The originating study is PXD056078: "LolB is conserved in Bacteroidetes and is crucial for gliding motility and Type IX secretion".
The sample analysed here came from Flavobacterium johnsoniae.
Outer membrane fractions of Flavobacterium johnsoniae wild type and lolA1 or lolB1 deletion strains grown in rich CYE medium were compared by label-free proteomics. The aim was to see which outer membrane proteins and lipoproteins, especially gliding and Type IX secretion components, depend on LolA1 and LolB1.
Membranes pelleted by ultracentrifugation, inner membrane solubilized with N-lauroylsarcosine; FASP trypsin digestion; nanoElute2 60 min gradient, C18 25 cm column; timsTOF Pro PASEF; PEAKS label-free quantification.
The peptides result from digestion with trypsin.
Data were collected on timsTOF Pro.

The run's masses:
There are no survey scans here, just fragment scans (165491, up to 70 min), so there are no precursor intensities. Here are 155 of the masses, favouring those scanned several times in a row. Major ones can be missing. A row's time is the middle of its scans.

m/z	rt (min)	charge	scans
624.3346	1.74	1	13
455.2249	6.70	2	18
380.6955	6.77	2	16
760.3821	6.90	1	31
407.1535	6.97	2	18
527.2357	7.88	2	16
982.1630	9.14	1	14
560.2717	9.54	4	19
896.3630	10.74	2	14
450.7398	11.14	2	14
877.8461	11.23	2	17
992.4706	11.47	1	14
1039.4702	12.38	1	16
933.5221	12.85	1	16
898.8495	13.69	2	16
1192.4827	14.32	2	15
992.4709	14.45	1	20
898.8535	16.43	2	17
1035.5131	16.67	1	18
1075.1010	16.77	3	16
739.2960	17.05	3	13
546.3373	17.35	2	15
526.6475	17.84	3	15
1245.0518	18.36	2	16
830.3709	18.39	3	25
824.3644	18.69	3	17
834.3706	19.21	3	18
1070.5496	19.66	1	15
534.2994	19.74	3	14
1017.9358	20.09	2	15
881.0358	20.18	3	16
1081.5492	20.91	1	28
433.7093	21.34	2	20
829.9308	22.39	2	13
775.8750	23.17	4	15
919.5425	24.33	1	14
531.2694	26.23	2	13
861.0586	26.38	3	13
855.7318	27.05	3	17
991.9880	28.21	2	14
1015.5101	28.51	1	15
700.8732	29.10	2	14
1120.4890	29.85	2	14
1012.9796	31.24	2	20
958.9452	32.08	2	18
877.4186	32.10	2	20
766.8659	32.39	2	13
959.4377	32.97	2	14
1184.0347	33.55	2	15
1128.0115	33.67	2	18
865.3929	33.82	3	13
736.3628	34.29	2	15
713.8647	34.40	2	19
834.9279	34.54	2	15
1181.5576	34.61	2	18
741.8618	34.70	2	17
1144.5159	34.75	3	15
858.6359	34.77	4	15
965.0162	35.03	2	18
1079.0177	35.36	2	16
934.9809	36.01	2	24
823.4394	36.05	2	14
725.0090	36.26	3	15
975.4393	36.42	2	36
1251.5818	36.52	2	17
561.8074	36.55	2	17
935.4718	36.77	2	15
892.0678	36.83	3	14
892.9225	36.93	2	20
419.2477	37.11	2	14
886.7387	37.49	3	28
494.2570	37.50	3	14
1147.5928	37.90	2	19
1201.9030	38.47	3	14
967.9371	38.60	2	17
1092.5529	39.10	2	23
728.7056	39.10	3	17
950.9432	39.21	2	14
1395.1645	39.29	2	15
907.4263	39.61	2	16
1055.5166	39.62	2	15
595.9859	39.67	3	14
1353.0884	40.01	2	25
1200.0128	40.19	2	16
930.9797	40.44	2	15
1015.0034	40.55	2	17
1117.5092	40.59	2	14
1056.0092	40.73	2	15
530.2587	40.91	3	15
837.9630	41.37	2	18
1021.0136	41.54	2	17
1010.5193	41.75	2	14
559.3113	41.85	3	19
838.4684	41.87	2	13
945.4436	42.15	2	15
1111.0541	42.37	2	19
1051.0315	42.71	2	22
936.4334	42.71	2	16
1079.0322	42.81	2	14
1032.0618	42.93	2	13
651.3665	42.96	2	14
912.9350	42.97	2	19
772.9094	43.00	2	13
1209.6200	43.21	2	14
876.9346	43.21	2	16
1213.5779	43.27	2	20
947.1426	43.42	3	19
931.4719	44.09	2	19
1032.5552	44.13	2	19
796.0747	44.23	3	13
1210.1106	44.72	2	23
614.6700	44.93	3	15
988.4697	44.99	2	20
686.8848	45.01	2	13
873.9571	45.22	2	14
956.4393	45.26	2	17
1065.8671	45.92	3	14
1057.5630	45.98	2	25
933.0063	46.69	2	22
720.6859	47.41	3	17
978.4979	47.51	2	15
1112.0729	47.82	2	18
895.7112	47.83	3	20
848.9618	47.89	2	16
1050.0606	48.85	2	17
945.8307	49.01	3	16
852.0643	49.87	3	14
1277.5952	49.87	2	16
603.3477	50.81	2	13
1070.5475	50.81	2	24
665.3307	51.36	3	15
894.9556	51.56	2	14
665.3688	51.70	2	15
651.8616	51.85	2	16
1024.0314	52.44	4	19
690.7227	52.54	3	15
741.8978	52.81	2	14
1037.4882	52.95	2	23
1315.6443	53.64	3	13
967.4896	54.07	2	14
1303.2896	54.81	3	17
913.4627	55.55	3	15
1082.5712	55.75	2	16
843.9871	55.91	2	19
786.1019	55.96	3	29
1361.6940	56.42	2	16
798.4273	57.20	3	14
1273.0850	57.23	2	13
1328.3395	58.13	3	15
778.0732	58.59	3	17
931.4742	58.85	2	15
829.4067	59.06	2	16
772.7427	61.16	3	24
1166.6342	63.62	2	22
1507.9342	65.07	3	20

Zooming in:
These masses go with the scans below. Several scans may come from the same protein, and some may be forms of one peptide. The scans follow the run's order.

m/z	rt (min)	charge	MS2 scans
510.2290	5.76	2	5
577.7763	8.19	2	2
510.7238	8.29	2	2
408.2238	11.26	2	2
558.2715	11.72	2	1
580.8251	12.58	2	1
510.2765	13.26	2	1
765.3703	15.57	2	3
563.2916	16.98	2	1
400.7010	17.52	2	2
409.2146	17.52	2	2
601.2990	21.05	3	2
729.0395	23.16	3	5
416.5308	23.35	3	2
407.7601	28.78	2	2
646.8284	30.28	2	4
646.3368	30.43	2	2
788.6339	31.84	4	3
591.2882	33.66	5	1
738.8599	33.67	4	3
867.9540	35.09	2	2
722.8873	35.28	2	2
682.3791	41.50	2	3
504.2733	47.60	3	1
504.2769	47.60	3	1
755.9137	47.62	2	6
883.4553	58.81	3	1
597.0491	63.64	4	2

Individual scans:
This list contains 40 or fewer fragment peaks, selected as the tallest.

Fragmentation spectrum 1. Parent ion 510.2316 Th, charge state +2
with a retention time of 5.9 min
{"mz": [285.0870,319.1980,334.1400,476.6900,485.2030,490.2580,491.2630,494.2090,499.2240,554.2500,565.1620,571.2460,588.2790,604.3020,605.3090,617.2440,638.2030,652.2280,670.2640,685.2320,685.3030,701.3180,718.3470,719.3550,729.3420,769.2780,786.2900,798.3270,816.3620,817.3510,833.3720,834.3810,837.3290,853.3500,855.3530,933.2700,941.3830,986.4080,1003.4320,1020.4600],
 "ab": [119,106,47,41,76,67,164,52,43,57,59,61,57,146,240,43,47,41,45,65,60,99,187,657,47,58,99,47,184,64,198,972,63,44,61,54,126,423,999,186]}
Peptide call: WDNNGNTAK
Conf.: 0.99
Fragment annotation: 319.1980 is y3; 490.2580 is y5; 604.3020 is y6; 718.3470 is y7; 833.3720 is y8; 701.3180 is y7-NH3

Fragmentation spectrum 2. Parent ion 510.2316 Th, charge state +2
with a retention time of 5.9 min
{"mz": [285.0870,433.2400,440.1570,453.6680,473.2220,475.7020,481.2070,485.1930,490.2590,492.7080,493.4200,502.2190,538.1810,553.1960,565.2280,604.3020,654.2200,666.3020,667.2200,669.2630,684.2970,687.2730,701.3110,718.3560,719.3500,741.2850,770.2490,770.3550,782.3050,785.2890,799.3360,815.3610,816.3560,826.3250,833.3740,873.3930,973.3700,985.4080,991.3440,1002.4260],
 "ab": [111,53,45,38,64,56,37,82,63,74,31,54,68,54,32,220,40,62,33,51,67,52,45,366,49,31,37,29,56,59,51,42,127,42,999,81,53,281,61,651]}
The same precursor as scan 1 and at about the same time. Recurring here: that scan's y5, y6, y7 and y8.
Peptide call: WDNNGNTAK
Conf.: 0.99
Fragment annotation: 433.2400 is y4; 490.2590 is y5; 604.3020 is y6; 718.3560 is y7; 833.3740 is y8; 701.3110 is y7-NH3; 815.3610 is y8-H2O; 816.3560 is y8-NH3; 785.2890 is b7-NH3

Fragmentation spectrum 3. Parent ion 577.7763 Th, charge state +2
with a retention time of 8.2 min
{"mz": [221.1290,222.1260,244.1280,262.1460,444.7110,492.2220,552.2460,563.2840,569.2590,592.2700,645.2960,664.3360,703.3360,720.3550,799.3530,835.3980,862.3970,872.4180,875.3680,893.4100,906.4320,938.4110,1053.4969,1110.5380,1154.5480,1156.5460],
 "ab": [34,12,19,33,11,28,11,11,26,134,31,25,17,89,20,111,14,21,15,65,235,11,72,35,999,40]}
Peptide call: TFADKTNDSR
Conf.: 0.99
Fragment annotation: 262.1460 is y2; 592.2700 is y5; 720.3550 is y6; 835.3980 is y7; 906.4320 is y8; 1053.4969 is y9; 563.2840 is b5; 664.3360 is b6; 893.4100 is b8; 703.3360 is y6-NH3; 444.7110 is y8-H2O++; 221.1290 is a2; 569.2590 is precursor-NH3++; 1154.5480 is precursor; 244.1280 is DK internal

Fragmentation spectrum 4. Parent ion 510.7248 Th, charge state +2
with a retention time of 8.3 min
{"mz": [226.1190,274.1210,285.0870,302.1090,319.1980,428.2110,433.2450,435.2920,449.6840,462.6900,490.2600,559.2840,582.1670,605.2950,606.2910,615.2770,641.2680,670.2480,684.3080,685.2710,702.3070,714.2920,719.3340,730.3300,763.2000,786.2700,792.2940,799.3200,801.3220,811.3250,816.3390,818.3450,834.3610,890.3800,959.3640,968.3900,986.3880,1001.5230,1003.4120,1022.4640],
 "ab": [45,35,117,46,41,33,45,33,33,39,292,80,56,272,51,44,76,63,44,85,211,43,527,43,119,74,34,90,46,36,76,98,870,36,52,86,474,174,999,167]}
Compared with scan 1, this peptide measures about 0.99 Da heavier. Recurring here: that scan's y3 and y5. Moved by the same mass: scan 1's y6 to 605.2950, y7 to 719.3340, y8 to 834.3610.
Peptide call: WDNN[Deamidated]GNTAK
Conf.: 0.98
Fragment annotation: 319.1980 is y3; 433.2450 is y4; 490.2600 is y5; 605.2950 is y6; 719.3340 is y7; 834.3610 is y8; 302.1090 is b2; 702.3070 is y7-NH3; 816.3390 is y8-H2O; 786.2700 is b7-NH3; 274.1210 is a2

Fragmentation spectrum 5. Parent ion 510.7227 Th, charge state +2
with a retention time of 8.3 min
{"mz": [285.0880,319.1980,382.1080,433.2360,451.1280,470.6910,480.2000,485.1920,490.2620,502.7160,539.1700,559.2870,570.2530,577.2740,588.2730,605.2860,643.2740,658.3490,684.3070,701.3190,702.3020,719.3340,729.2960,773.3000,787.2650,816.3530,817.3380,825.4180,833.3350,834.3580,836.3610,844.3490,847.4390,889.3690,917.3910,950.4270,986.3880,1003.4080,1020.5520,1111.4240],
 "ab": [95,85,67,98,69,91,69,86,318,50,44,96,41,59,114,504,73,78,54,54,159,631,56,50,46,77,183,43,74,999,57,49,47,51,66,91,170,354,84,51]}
The same precursor as scan 4 and at about the same time. Shared peaks include that scan's y3, y4, y5, y6, y7 and y8.
Peptide call: WDNN[Deamidated]GNTAK
Conf.: 0.98
Fragment annotation: 319.1980 is y3; 433.2360 is y4; 490.2620 is y5; 605.2860 is y6; 719.3340 is y7; 834.3580 is y8; 701.3190 is y7-H2O; 702.3020 is y7-NH3; 816.3530 is y8-H2O; 817.3380 is y8-NH3

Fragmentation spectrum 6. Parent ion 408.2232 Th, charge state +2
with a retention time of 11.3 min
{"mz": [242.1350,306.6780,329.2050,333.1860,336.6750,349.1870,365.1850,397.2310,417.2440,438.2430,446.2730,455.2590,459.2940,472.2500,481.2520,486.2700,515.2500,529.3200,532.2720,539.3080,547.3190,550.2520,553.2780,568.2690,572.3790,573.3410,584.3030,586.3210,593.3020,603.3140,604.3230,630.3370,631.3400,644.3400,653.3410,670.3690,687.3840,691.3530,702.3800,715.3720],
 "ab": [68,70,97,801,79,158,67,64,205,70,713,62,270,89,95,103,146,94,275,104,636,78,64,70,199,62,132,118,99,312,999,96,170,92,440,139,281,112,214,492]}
Peptide call: GAT[Dehydrated]GTLSAR
Conf.: 0.80
Fragment annotation: 333.1860 is y3; 446.2730 is y4; 547.3190 is y5; 687.3840 is y7; 586.3210 is y6-H2O

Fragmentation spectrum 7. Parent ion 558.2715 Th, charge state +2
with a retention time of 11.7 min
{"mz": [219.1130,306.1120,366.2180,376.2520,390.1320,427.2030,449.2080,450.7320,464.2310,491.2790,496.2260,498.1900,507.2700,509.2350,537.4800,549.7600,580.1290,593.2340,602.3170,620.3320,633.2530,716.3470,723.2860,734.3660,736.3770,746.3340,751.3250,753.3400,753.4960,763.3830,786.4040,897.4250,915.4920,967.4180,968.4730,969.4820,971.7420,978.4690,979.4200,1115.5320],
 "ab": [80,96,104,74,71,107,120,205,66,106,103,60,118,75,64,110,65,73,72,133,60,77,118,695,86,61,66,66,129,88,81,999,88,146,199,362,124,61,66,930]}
Peptide call: FAYNEDKTK
Conf.: 0.99
Fragment annotation: 376.2520 is y3; 491.2790 is y4; 620.3320 is y5; 734.3660 is y6; 897.4250 is y7; 968.4730 is y8; 219.1130 is b2; 496.2260 is b4; 602.3170 is y5-H2O; 716.3470 is y6-H2O; 549.7600 is precursor-NH3++; 1115.5320 is precursor

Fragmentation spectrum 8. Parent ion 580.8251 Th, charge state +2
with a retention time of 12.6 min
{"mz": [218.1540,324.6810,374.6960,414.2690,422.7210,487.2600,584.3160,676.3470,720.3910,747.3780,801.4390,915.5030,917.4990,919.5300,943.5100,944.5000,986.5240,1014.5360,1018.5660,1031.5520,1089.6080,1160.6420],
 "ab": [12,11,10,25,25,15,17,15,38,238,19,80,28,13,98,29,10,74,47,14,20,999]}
Peptide call: AASTRPYPVAK
Conf.: 0.99
Fragment annotation: 218.1540 is y2; 414.2690 is y4; 1018.5660 is y9; 1089.6080 is y10; 487.2600 is b5; 584.3160 is b6; 747.3780 is b7; 422.7210 is b8++; 943.5100 is b9; 1014.5360 is b10; 915.5030 is a9; 1160.6420 is precursor

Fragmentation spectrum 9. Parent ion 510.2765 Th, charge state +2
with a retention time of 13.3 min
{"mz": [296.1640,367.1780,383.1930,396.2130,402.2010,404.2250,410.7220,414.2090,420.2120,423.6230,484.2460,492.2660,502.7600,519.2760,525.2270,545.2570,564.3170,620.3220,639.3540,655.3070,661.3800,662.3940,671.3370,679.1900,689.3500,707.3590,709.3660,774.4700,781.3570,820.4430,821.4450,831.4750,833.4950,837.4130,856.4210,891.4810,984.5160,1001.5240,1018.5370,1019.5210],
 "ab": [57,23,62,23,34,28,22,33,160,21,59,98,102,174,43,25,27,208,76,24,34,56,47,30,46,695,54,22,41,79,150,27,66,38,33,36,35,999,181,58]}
Peptide call: QAISTVGSEK
Conf.: 0.99
Fragment annotation: 420.2120 is y4; 519.2760 is y5; 620.3220 is y6; 707.3590 is y7; 820.4430 is y8; 410.7220 is y8++; 891.4810 is y9; 402.2010 is y4-H2O; 689.3500 is y7-H2O; 296.1640 is b3-NH3; 383.1930 is b4-NH3; 484.2460 is b5-NH3; 639.3540 is b7-H2O; 856.4210 is b9-NH3

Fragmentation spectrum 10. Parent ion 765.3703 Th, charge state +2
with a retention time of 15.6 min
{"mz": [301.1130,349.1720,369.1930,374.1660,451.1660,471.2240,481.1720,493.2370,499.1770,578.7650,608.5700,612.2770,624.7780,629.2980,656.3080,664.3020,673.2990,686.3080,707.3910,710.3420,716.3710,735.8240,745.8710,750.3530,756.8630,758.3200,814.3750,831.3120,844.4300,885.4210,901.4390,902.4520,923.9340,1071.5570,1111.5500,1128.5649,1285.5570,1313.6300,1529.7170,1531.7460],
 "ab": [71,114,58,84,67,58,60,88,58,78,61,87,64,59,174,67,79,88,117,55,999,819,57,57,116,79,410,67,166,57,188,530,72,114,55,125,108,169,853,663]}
Peptide call: TDNAGGLGQPNAASTR
Conf.: 0.90
Fragment annotation: 716.3710 is y7; 844.4300 is y8; 901.4390 is y9; 1071.5570 is y11; 1128.5649 is y12; 1313.6300 is y14; 629.2980 is b7; 686.3080 is b8; 814.3750 is b9; 1111.5500 is y12-NH3; 499.1770 is b6-NH3; 756.8630 is precursor-NH3++; 301.1130 is DNA internal

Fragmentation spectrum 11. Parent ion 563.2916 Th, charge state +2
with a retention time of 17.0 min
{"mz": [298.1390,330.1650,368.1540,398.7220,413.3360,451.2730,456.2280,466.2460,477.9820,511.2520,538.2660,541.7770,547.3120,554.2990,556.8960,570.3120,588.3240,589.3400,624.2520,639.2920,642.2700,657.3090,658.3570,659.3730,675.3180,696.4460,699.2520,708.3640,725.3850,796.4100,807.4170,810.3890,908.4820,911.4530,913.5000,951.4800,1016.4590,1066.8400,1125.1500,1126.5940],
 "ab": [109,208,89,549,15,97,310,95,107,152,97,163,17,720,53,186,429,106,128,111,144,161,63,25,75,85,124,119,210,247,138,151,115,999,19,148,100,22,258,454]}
Peptide call: TIDAHHYLR
Conf.: 0.99
Fragment annotation: 451.2730 is y3; 588.3240 is y4; 725.3850 is y5; 796.4100 is y6; 398.7220 is y6++; 911.4530 is y7; 456.2280 is y7++; 330.1650 is b3; 538.2660 is b5; 675.3180 is b6; 951.4800 is b8; 570.3120 is y4-H2O; 708.3640 is y5-NH3; 657.3090 is b6-H2O; 554.2990 is precursor-H2O++

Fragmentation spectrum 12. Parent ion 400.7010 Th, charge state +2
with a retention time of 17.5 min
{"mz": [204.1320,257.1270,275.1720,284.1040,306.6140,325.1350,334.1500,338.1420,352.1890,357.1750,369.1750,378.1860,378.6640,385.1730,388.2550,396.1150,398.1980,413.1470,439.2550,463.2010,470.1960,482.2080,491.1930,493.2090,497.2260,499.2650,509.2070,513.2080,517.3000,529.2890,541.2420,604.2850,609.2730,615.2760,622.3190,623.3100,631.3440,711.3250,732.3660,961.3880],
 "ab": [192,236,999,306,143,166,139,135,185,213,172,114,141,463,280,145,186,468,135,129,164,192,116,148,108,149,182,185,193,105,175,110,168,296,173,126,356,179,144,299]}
Peptide call: none found

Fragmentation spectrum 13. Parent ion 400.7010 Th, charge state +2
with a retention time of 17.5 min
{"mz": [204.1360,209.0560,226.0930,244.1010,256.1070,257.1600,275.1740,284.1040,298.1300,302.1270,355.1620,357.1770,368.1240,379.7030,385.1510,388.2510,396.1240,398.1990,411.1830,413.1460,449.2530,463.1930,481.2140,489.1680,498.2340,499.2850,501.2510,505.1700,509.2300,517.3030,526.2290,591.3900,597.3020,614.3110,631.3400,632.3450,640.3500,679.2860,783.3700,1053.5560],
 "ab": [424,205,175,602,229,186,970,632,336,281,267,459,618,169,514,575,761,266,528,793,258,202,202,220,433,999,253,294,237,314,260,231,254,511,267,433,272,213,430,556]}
Peptide call: WN[Ammonia-loss]EIAGK
Conf.: 0.65
Fragment annotation: 204.1360 is y2; 275.1740 is y3; 388.2510 is y4; 517.3030 is y5; 614.3110 is y6; 284.1040 is b2; 413.1460 is b3; 526.2290 is b4; 257.1600 is y3-H2O; 499.2850 is y5-H2O; 396.1240 is b3-NH3; 256.1070 is a2; 385.1510 is a3; 498.2340 is a4

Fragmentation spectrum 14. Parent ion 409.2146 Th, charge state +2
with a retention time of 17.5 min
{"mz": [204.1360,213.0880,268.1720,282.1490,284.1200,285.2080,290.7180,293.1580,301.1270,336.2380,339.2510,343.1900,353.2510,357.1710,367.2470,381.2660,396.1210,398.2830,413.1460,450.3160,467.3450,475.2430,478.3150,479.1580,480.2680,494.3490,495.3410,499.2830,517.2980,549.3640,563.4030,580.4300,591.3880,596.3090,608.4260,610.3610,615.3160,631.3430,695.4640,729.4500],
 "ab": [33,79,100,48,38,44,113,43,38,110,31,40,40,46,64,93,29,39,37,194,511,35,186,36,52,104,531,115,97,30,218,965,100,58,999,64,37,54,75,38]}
Peptide call: WNEIAGK
Conf.: 0.90
Fragment annotation: 204.1360 is y2; 517.2980 is y5; 631.3430 is y6; 301.1270 is b2; 499.2830 is y5-H2O; 413.1460 is b3-NH3

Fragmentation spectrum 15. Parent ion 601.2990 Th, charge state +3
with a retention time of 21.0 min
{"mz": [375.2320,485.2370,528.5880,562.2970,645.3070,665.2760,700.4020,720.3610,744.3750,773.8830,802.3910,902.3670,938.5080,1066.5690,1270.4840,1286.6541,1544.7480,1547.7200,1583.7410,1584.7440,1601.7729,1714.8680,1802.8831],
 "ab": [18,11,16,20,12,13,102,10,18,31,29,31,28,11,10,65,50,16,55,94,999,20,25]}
Peptide call: SIGGSNYGQHTPEVVTR
Conf.: 0.99
Fragment annotation: 375.2320 is y3; 700.4020 is y6; 938.5080 is y8; 1066.5690 is y9; 562.2970 is y10++; 1286.6541 is y11; 744.3750 is y13++; 1544.7480 is y14; 1601.7729 is y15; 1714.8680 is y16; 1584.7440 is y15-NH3

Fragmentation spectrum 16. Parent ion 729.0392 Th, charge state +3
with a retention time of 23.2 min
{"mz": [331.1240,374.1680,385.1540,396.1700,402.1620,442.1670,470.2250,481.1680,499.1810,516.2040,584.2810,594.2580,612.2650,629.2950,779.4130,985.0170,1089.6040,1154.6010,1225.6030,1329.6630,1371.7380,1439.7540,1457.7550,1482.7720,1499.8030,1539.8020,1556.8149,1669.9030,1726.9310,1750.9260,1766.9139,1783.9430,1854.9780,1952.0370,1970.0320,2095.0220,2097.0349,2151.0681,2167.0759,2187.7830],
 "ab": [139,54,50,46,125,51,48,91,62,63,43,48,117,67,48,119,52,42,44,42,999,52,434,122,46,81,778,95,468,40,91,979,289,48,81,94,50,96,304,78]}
Relative to scan 10, the neutral mass is about 655.37 Da heavier. The peaks in common include scan 10's b7. Shifted by that mass: scan 10's y7 to 1371.7380 (y13 here), y8 to 1499.8030 (y14 here), y9 to 1556.8149 (y15 here), y11 to 1726.9310 (y17 here), y12 to 1783.9430 (y18 here).
Peptide call: TDNAGGLGQPNAASTRPYPVAK
Conf.: 0.90
Fragment annotation: 1089.6040 is y10; 1371.7380 is y13; 1499.8030 is y14; 1556.8149 is y15; 1669.9030 is y16; 1726.9310 is y17; 1783.9430 is y18; 1854.9780 is y19; 985.0170 is y20++; 331.1240 is b3; 402.1620 is b4; 516.2040 is b6; 629.2950 is b7; 1482.7720 is y14-NH3; 1539.8020 is y15-NH3; 1766.9139 is y18-NH3; 499.1810 is b6-NH3; 612.2650 is b7-NH3; 374.1680 is a4

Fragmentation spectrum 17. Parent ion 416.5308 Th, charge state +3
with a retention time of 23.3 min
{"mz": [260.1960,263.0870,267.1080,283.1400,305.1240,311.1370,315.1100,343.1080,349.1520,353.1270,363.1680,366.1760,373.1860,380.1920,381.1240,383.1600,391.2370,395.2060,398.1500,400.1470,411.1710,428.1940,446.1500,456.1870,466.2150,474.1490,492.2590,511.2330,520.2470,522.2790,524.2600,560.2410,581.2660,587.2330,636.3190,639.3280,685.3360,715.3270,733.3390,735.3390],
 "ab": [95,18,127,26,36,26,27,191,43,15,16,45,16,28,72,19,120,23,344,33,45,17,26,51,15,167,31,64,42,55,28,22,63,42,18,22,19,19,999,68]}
Peptide call: SREFFGEGYR
Conf.: 0.90
Fragment annotation: 395.2060 is y3; 581.2660 is y5; 373.1860 is b3; 520.2470 is b4; 492.2590 is a4

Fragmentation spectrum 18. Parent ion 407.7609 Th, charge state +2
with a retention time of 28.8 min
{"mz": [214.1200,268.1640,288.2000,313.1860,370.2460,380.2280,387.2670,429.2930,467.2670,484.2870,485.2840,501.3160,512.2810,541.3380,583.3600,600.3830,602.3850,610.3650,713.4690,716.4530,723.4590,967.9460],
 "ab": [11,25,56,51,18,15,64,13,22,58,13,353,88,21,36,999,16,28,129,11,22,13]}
Peptide call: TLVNVIR
Conf.: 0.99
Fragment annotation: 288.2000 is y2; 387.2670 is y3; 501.3160 is y4; 600.3830 is y5; 713.4690 is y6; 370.2460 is y3-NH3; 484.2870 is y4-NH3; 583.3600 is y5-NH3; 214.1200 is VN internal; 313.1860 is VNV internal

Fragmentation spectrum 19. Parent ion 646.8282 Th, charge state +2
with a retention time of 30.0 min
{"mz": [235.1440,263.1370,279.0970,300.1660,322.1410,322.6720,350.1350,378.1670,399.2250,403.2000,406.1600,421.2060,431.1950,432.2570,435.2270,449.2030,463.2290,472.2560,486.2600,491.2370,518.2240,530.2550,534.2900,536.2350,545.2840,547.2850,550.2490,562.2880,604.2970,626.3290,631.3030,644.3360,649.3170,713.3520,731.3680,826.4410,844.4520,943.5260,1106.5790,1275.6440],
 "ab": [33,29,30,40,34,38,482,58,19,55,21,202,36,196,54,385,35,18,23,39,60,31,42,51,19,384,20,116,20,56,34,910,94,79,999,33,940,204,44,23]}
Peptide call: ADYVISPN[Deamidated]GISR
Conf.: 0.98
Fragment annotation: 432.2570 is y4; 547.2850 is y5; 644.3360 is y6; 322.6720 is y6++; 731.3680 is y7; 844.4520 is y8; 943.5260 is y9; 1106.5790 is y10; 350.1350 is b3; 449.2030 is b4; 562.2880 is b5; 649.3170 is b6; 530.2550 is y5-NH3; 626.3290 is y6-H2O; 713.3520 is y7-H2O; 826.4410 is y8-H2O; 545.2840 is y10-NH3++; 431.1950 is b4-H2O; 631.3030 is b6-H2O; 322.1410 is a3; 421.2060 is a4; 534.2900 is a5; 235.1440 is YV-CO internal; 263.1370 is YV internal; 279.0970 is DY internal; 378.1670 is DYV internal

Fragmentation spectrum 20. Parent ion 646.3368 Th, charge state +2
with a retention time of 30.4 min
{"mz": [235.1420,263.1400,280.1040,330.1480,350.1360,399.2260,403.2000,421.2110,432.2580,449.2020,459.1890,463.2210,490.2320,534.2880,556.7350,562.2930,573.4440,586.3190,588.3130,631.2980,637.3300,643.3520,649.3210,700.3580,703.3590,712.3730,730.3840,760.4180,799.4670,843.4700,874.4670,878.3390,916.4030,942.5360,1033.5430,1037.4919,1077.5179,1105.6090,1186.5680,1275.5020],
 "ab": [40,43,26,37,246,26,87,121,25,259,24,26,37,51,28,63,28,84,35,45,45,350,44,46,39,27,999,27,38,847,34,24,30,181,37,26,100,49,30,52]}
Relative to scan 19, this peptide measures about 0.98 Da lighter. The peaks in common include that scan's b3, b4, b5, b6 and y4. Moved by the same mass: scan 19's y6 to 643.3520, y7 to 730.3840, y8 to 843.4700, y9 to 942.5360, y10 to 1105.6090.
Peptide call: ADYVISPNGISR
Conf.: 0.99
Fragment annotation: 432.2580 is y4; 643.3520 is y6; 730.3840 is y7; 843.4700 is y8; 942.5360 is y9; 1105.6090 is y10; 350.1360 is b3; 449.2020 is b4; 562.2930 is b5; 649.3210 is b6; 712.3730 is y7-H2O; 421.2110 is a4; 637.3300 is precursor-H2O++; 263.1400 is YV internal

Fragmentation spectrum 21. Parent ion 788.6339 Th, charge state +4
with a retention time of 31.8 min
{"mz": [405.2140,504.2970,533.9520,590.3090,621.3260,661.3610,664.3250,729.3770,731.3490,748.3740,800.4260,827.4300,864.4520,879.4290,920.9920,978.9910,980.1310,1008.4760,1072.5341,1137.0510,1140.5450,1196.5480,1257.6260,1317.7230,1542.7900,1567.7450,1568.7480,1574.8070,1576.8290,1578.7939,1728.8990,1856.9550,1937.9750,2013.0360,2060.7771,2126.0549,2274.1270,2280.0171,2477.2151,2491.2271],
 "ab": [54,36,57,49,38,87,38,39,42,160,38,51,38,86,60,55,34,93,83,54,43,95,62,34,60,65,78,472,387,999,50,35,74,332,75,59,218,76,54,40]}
Peptide call: TIDAHHYLRPIPQGQLDGMEMSADEKAK
Conf.: 0.90
Fragment annotation: 590.3090 is y5; 661.3610 is y6; 748.3740 is y7; 879.4290 is y8; 1008.4760 is y9; 1196.5480 is y11; 2477.2151 is y22; 1317.7230 is b11; 1542.7900 is b13; 800.4260 is b14++; 533.9520 is b14+++; 864.4520 is b15++; 920.9920 is b16++; 2013.0360 is b18; 1072.5341 is b19++; 1137.0510 is b20++; 2491.2271 is b22; 731.3490 is y7-NH3; 1937.9750 is b17-H2O; 2126.0549 is b19-H2O

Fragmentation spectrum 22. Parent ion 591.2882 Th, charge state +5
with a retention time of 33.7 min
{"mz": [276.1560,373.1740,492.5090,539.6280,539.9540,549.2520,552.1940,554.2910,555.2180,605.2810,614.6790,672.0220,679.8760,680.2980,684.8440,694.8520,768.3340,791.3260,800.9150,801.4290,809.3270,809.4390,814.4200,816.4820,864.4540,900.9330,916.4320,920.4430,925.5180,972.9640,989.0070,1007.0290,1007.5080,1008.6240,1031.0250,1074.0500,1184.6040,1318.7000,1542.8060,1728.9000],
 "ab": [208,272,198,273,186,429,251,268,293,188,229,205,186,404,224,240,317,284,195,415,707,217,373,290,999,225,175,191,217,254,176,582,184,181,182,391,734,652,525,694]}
Peptide call: TIDAHHYLRPIPQGQLDGMEMSADEK
Conf.: 0.90
Fragment annotation: 276.1560 is y2; 549.2520 is y5; 680.2980 is y6; 809.3270 is y7; 554.2910 is b9++; 1542.8060 is b13; 864.4540 is b15++; 1007.0290 is b18++; 373.1740 is y3-H2O; 791.3260 is y7-H2O

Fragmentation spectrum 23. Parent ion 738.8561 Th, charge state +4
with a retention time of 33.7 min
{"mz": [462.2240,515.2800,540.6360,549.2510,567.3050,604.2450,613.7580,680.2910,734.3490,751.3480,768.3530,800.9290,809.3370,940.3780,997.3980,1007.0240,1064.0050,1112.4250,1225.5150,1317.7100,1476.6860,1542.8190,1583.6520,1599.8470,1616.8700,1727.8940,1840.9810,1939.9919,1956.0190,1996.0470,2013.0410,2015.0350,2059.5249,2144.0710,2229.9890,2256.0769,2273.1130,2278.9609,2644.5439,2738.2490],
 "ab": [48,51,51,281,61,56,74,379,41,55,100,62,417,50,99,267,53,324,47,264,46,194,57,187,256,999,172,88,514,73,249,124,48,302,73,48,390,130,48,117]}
Same neutral mass as scan 22, at another charge and at about the same time. Recurring here: scan 22's b13, b18++, y5, y6 and y7.
Peptide call: TIDAHHYLRPIPQGQLDGMEMSADEK
Conf.: 0.90
Fragment annotation: 462.2240 is y4; 549.2510 is y5; 680.2910 is y6; 809.3370 is y7; 940.3780 is y8; 997.3980 is y9; 1112.4250 is y10; 1225.5150 is y11; 2738.2490 is y24; 1317.7100 is b11; 1542.8190 is b13; 1599.8470 is b14; 1727.8940 is b15; 1840.9810 is b16; 1956.0190 is b17; 2013.0410 is b18; 1007.0240 is b18++; 2144.0710 is b19; 2273.1130 is b20; 604.2450 is y11-H2O++; 2256.0769 is b20-NH3; 734.3490 is precursor-H2O++++

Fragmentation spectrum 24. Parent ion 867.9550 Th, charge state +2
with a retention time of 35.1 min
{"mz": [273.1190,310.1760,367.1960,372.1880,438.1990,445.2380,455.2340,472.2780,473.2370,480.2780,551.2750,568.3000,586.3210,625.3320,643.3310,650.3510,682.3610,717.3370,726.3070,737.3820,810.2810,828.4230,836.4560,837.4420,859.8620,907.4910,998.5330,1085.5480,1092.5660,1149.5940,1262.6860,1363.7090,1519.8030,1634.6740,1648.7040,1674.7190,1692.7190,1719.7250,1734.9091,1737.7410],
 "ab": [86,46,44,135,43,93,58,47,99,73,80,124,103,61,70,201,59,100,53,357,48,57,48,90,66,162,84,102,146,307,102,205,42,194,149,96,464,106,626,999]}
Peptide call: NTGVTLGGQAVSPTSFAK
Conf.: 0.99
Fragment annotation: 650.3510 is y6; 737.3820 is y7; 836.4560 is y8; 907.4910 is y9; 1092.5660 is y11; 1149.5940 is y12; 1262.6860 is y13; 1363.7090 is y14; 682.3610 is y14++; 1519.8030 is y16; 273.1190 is b3; 372.1880 is b4; 473.2370 is b5; 586.3210 is b6; 643.3310 is b7; 828.4230 is b9; 998.5330 is b11; 1085.5480 is b12; 445.2380 is y9-H2O++; 568.3000 is b6-H2O; 625.3320 is b7-H2O; 1734.9091 is precursor

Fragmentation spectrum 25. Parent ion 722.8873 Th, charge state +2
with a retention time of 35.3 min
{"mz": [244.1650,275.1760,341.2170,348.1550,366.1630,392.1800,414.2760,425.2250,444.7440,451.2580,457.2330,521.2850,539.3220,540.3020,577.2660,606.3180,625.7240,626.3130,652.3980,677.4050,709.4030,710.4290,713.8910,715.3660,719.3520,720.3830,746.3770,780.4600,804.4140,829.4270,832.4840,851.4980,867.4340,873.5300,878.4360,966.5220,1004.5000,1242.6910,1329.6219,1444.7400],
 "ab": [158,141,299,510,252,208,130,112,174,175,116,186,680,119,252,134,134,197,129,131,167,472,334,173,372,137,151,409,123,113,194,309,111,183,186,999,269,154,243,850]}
Peptide call: TTYIDAAGLPTPPK
Conf.: 0.99
Fragment annotation: 244.1650 is y2; 341.2170 is y3; 539.3220 is y5; 652.3980 is y6; 780.4600 is y8; 851.4980 is y9; 966.5220 is y10; 540.3020 is y11++; 1242.6910 is y12; 366.1630 is b3; 348.1550 is b3-H2O; 713.8910 is precursor-H2O++; 392.1800 is YID internal

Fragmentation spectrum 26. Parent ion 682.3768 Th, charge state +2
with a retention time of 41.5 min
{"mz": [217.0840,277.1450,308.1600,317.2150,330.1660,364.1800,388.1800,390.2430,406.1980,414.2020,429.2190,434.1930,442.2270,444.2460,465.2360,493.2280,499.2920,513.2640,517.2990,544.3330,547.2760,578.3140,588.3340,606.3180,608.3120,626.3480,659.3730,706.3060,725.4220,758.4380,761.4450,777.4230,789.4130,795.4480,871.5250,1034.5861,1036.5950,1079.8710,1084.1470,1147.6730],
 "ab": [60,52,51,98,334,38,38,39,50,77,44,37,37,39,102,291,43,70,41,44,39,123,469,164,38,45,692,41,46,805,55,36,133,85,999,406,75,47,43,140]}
Peptide call: SELYLVAAEAAVK
Conf.: 0.99
Fragment annotation: 317.2150 is y3; 517.2990 is y5; 588.3340 is y6; 659.3730 is y7; 758.4380 is y8; 871.5250 is y9; 1034.5861 is y10; 1147.6730 is y11; 217.0840 is b2; 330.1660 is b3; 493.2280 is b4; 606.3180 is b5; 499.2920 is y5-H2O; 465.2360 is a4; 406.1980 is ELY internal

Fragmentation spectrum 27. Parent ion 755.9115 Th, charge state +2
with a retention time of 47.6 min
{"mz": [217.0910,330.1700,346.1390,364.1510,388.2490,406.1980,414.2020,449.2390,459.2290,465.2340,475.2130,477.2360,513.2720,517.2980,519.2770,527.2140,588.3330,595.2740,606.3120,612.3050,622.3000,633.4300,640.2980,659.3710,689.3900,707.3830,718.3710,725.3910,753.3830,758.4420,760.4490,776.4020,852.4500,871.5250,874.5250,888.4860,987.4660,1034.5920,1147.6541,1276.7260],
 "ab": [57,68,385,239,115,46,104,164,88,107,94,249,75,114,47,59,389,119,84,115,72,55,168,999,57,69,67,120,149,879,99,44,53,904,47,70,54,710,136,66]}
Relative to scan 26, the neutral mass is about 147.07 Da heavier. The peaks in common include that scan's y5, y6, y7, y8, y9 and y10. Moved by the same mass: scan 26's b2 to 364.1510 (b3 here), b3 to 477.2360 (b4 here), b4 to 640.2980 (b5 here), b5 to 753.3830 (b6 here).
Peptide call: FSELYLVAAEAAVK
Conf.: 0.99
Fragment annotation: 517.2980 is y5; 588.3330 is y6; 659.3710 is y7; 758.4420 is y8; 871.5250 is y9; 1034.5920 is y10; 1276.7260 is y12; 364.1510 is b3; 477.2360 is b4; 640.2980 is b5; 753.3830 is b6; 852.4500 is b7; 346.1390 is b3-H2O; 459.2290 is b4-H2O; 449.2390 is a4; 612.3050 is a5; 725.3910 is a6; 406.1980 is ELY internal

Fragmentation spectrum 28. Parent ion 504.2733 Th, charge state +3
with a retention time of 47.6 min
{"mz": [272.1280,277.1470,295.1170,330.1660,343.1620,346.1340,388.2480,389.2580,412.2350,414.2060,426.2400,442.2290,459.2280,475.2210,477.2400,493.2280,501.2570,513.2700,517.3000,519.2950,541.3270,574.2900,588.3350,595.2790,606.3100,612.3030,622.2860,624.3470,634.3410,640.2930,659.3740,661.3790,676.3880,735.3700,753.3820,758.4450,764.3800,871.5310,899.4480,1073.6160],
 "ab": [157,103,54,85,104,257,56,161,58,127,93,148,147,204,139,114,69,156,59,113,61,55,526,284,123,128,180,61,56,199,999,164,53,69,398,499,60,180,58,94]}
The same neutral mass as scan 27, at another charge and at about the same time. Shared peaks include scan 27's b4, b5, b6, y5, y6, y7, y8 and y9.
Peptide call: FSELYLVAAEAAVK
Conf.: 0.99
Fragment annotation: 388.2480 is y4; 517.3000 is y5; 588.3350 is y6; 659.3740 is y7; 758.4450 is y8; 871.5310 is y9; 477.2400 is b4; 640.2930 is b5; 753.3820 is b6; 346.1340 is b3-H2O; 459.2280 is b4-H2O; 622.2860 is b5-H2O; 735.3700 is b6-H2O; 612.3030 is a5; 330.1660 is SEL internal; 343.1620 is AAEA internal; 493.2280 is SELY internal

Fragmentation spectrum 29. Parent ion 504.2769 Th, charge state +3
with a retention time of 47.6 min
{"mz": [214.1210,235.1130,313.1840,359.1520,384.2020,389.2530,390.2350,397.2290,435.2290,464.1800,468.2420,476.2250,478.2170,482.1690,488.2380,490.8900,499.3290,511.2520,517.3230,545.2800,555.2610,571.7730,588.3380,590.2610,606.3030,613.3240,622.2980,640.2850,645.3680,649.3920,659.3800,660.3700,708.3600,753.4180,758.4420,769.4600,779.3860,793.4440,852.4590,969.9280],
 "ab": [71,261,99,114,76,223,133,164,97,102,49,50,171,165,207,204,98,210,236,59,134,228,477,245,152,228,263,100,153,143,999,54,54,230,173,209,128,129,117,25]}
The same neutral mass as scan 27, in a different charge state and at about the same time. Shared peaks include that scan's b5, b7, y6, y7 and y8.
Peptide call: FSELYLVAAEAAVK
Conf.: 0.90
Fragment annotation: 588.3380 is y6; 659.3800 is y7; 758.4420 is y8; 640.2850 is b5; 852.4590 is b7; 622.2980 is b5-H2O

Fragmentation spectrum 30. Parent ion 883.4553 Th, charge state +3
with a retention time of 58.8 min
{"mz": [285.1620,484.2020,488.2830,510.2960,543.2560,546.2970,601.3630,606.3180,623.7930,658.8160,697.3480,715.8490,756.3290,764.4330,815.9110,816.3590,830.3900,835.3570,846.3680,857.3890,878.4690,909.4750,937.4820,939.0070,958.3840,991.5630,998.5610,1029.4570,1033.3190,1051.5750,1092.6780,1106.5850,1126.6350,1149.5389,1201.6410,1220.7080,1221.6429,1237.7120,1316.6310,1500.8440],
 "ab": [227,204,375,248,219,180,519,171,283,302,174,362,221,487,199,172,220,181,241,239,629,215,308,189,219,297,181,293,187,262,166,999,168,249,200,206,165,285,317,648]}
Peptide call: IADNSAAMTTATPAIIDINYILAER
Conf.: 0.90
Fragment annotation: 488.2830 is y4; 601.3630 is y5; 764.4330 is y6; 878.4690 is y7; 991.5630 is y8; 1106.5850 is y9; 1500.8440 is y13; 1316.6310 is b14; 1201.6410 is y10-H2O; 484.2020 is b5-NH3; 756.3290 is b8-H2O; 857.3890 is b9-H2O; 1029.4570 is b11-H2O; 510.2960 is PAIID internal

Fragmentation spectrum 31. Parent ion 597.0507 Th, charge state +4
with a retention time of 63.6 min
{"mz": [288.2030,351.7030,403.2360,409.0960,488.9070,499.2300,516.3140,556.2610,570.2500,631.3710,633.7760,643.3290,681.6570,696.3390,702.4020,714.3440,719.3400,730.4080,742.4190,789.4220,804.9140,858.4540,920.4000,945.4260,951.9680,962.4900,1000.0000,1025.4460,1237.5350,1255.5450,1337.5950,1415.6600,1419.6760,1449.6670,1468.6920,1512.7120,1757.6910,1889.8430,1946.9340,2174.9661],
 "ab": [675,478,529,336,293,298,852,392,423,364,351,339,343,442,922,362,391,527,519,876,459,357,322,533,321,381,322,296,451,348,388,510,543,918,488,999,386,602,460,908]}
Peptide call: unassigned

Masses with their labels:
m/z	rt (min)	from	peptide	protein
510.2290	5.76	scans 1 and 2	WDNNGNTAK	Starch-binding associating with outer membrane (A0A1M5VFK1)
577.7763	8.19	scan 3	TFADKTNDSR	Starch-binding associating with outer membrane (A0A1M5VFK1)
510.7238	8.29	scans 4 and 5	WDNN[Deamidated]GNTAK	Starch-binding associating with outer membrane (A0A1M5VFK1)
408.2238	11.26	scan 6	GAT[Dehydrated]GTLSAR (uncertain)	Starch-binding associating with outer membrane (A0A1M5VFK1), if the peptide is right
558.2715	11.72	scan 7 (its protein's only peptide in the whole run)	FAYNEDKTK	kptA (rests on one peptide)
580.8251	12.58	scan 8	AASTRPYPVAK	Starch-binding associating with outer membrane (A0A1M5VFK1)
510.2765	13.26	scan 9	QAISTVGSEK	Anti-sigma-K factor rskA (A0A1M6TXM9)
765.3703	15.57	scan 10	TDNAGGLGQPNAASTR	Starch-binding associating with outer membrane (A0A1M5VFK1)
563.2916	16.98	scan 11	TIDAHHYLR	Starch-binding associating with outer membrane (A0A1M5VFK1)
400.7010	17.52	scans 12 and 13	WN[Ammonia-loss]EIAGK (uncertain)	Starch-binding associating with outer membrane (A0A1M5VFK1), if the peptide is right
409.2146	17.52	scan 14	WNEIAGK	Starch-binding associating with outer membrane (A0A1M5VFK1)
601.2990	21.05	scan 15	SIGGSNYGQHTPEVVTR	Starch-binding associating with outer membrane (A0A1M5VFK1)
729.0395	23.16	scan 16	TDNAGGLGQPNAASTRPYPVAK	Starch-binding associating with outer membrane (A0A1M5VFK1)
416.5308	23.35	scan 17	SREFFGEGYR	Starch-binding associating with outer membrane (A0A1M5VFK1)
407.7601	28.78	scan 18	TLVNVIR	Starch-binding associating with outer membrane (A0A1M5VFK1)
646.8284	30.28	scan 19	ADYVISPN[Deamidated]GISR	Starch-binding associating with outer membrane (A0A1M5VFK1)
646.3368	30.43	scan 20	ADYVISPNGISR	Starch-binding associating with outer membrane (A0A1M5VFK1)
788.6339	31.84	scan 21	TIDAHHYLRPIPQGQLDGMEMSADEKAK	Starch-binding associating with outer membrane (A0A1M5VFK1)
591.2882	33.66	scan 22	TIDAHHYLRPIPQGQLDGMEMSADEK	Starch-binding associating with outer membrane (A0A1M5VFK1)
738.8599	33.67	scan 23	TIDAHHYLRPIPQGQLDGMEMSADEK	Starch-binding associating with outer membrane (A0A1M5VFK1)
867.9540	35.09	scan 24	NTGVTLGGQAVSPTSFAK	Anti-sigma-K factor rskA (A0A1M6TXM9)
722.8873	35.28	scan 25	TTYIDAAGLPTPPK	Anti-sigma-K factor rskA (A0A1M6TXM9)
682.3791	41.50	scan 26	SELYLVAAEAAVK	Starch-binding associating with outer membrane (A0A1M5VFK1)
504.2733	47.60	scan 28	FSELYLVAAEAAVK	Starch-binding associating with outer membrane (A0A1M5VFK1)
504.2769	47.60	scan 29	FSELYLVAAEAAVK	Starch-binding associating with outer membrane (A0A1M5VFK1)
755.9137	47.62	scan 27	FSELYLVAAEAAVK	Starch-binding associating with outer membrane (A0A1M5VFK1)
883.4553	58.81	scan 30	IADNSAAMTTATPAIIDINYILAER	Starch-binding associating with outer membrane (A0A1M5VFK1)
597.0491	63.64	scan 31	unknown	-

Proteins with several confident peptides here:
- Scans 1, 2, 3, 4, 5, 8, 10, 11, 14, 15, 16, 17, 18, 19, 20, 21, 22, 23, 26, 27, 28, 29 and 30: 16 peptides of Starch-binding associating with outer membrane (SAMN05444388_11738, A0A1M5VFK1). These scans cover residues 370-379, 451-462, 476-511, 521-527, 535-578, 588-594 and 596-640 of its 646 residues. Scans 6 and 13 may belong here too.
- Scans 9, 24 and 25: 3 peptides of Anti-sigma-K factor rskA (SAMN05444388_11035, A0A1M6TXM9). These scans cover residues 116-125, 154-171 and 180-193 of its 262 residues.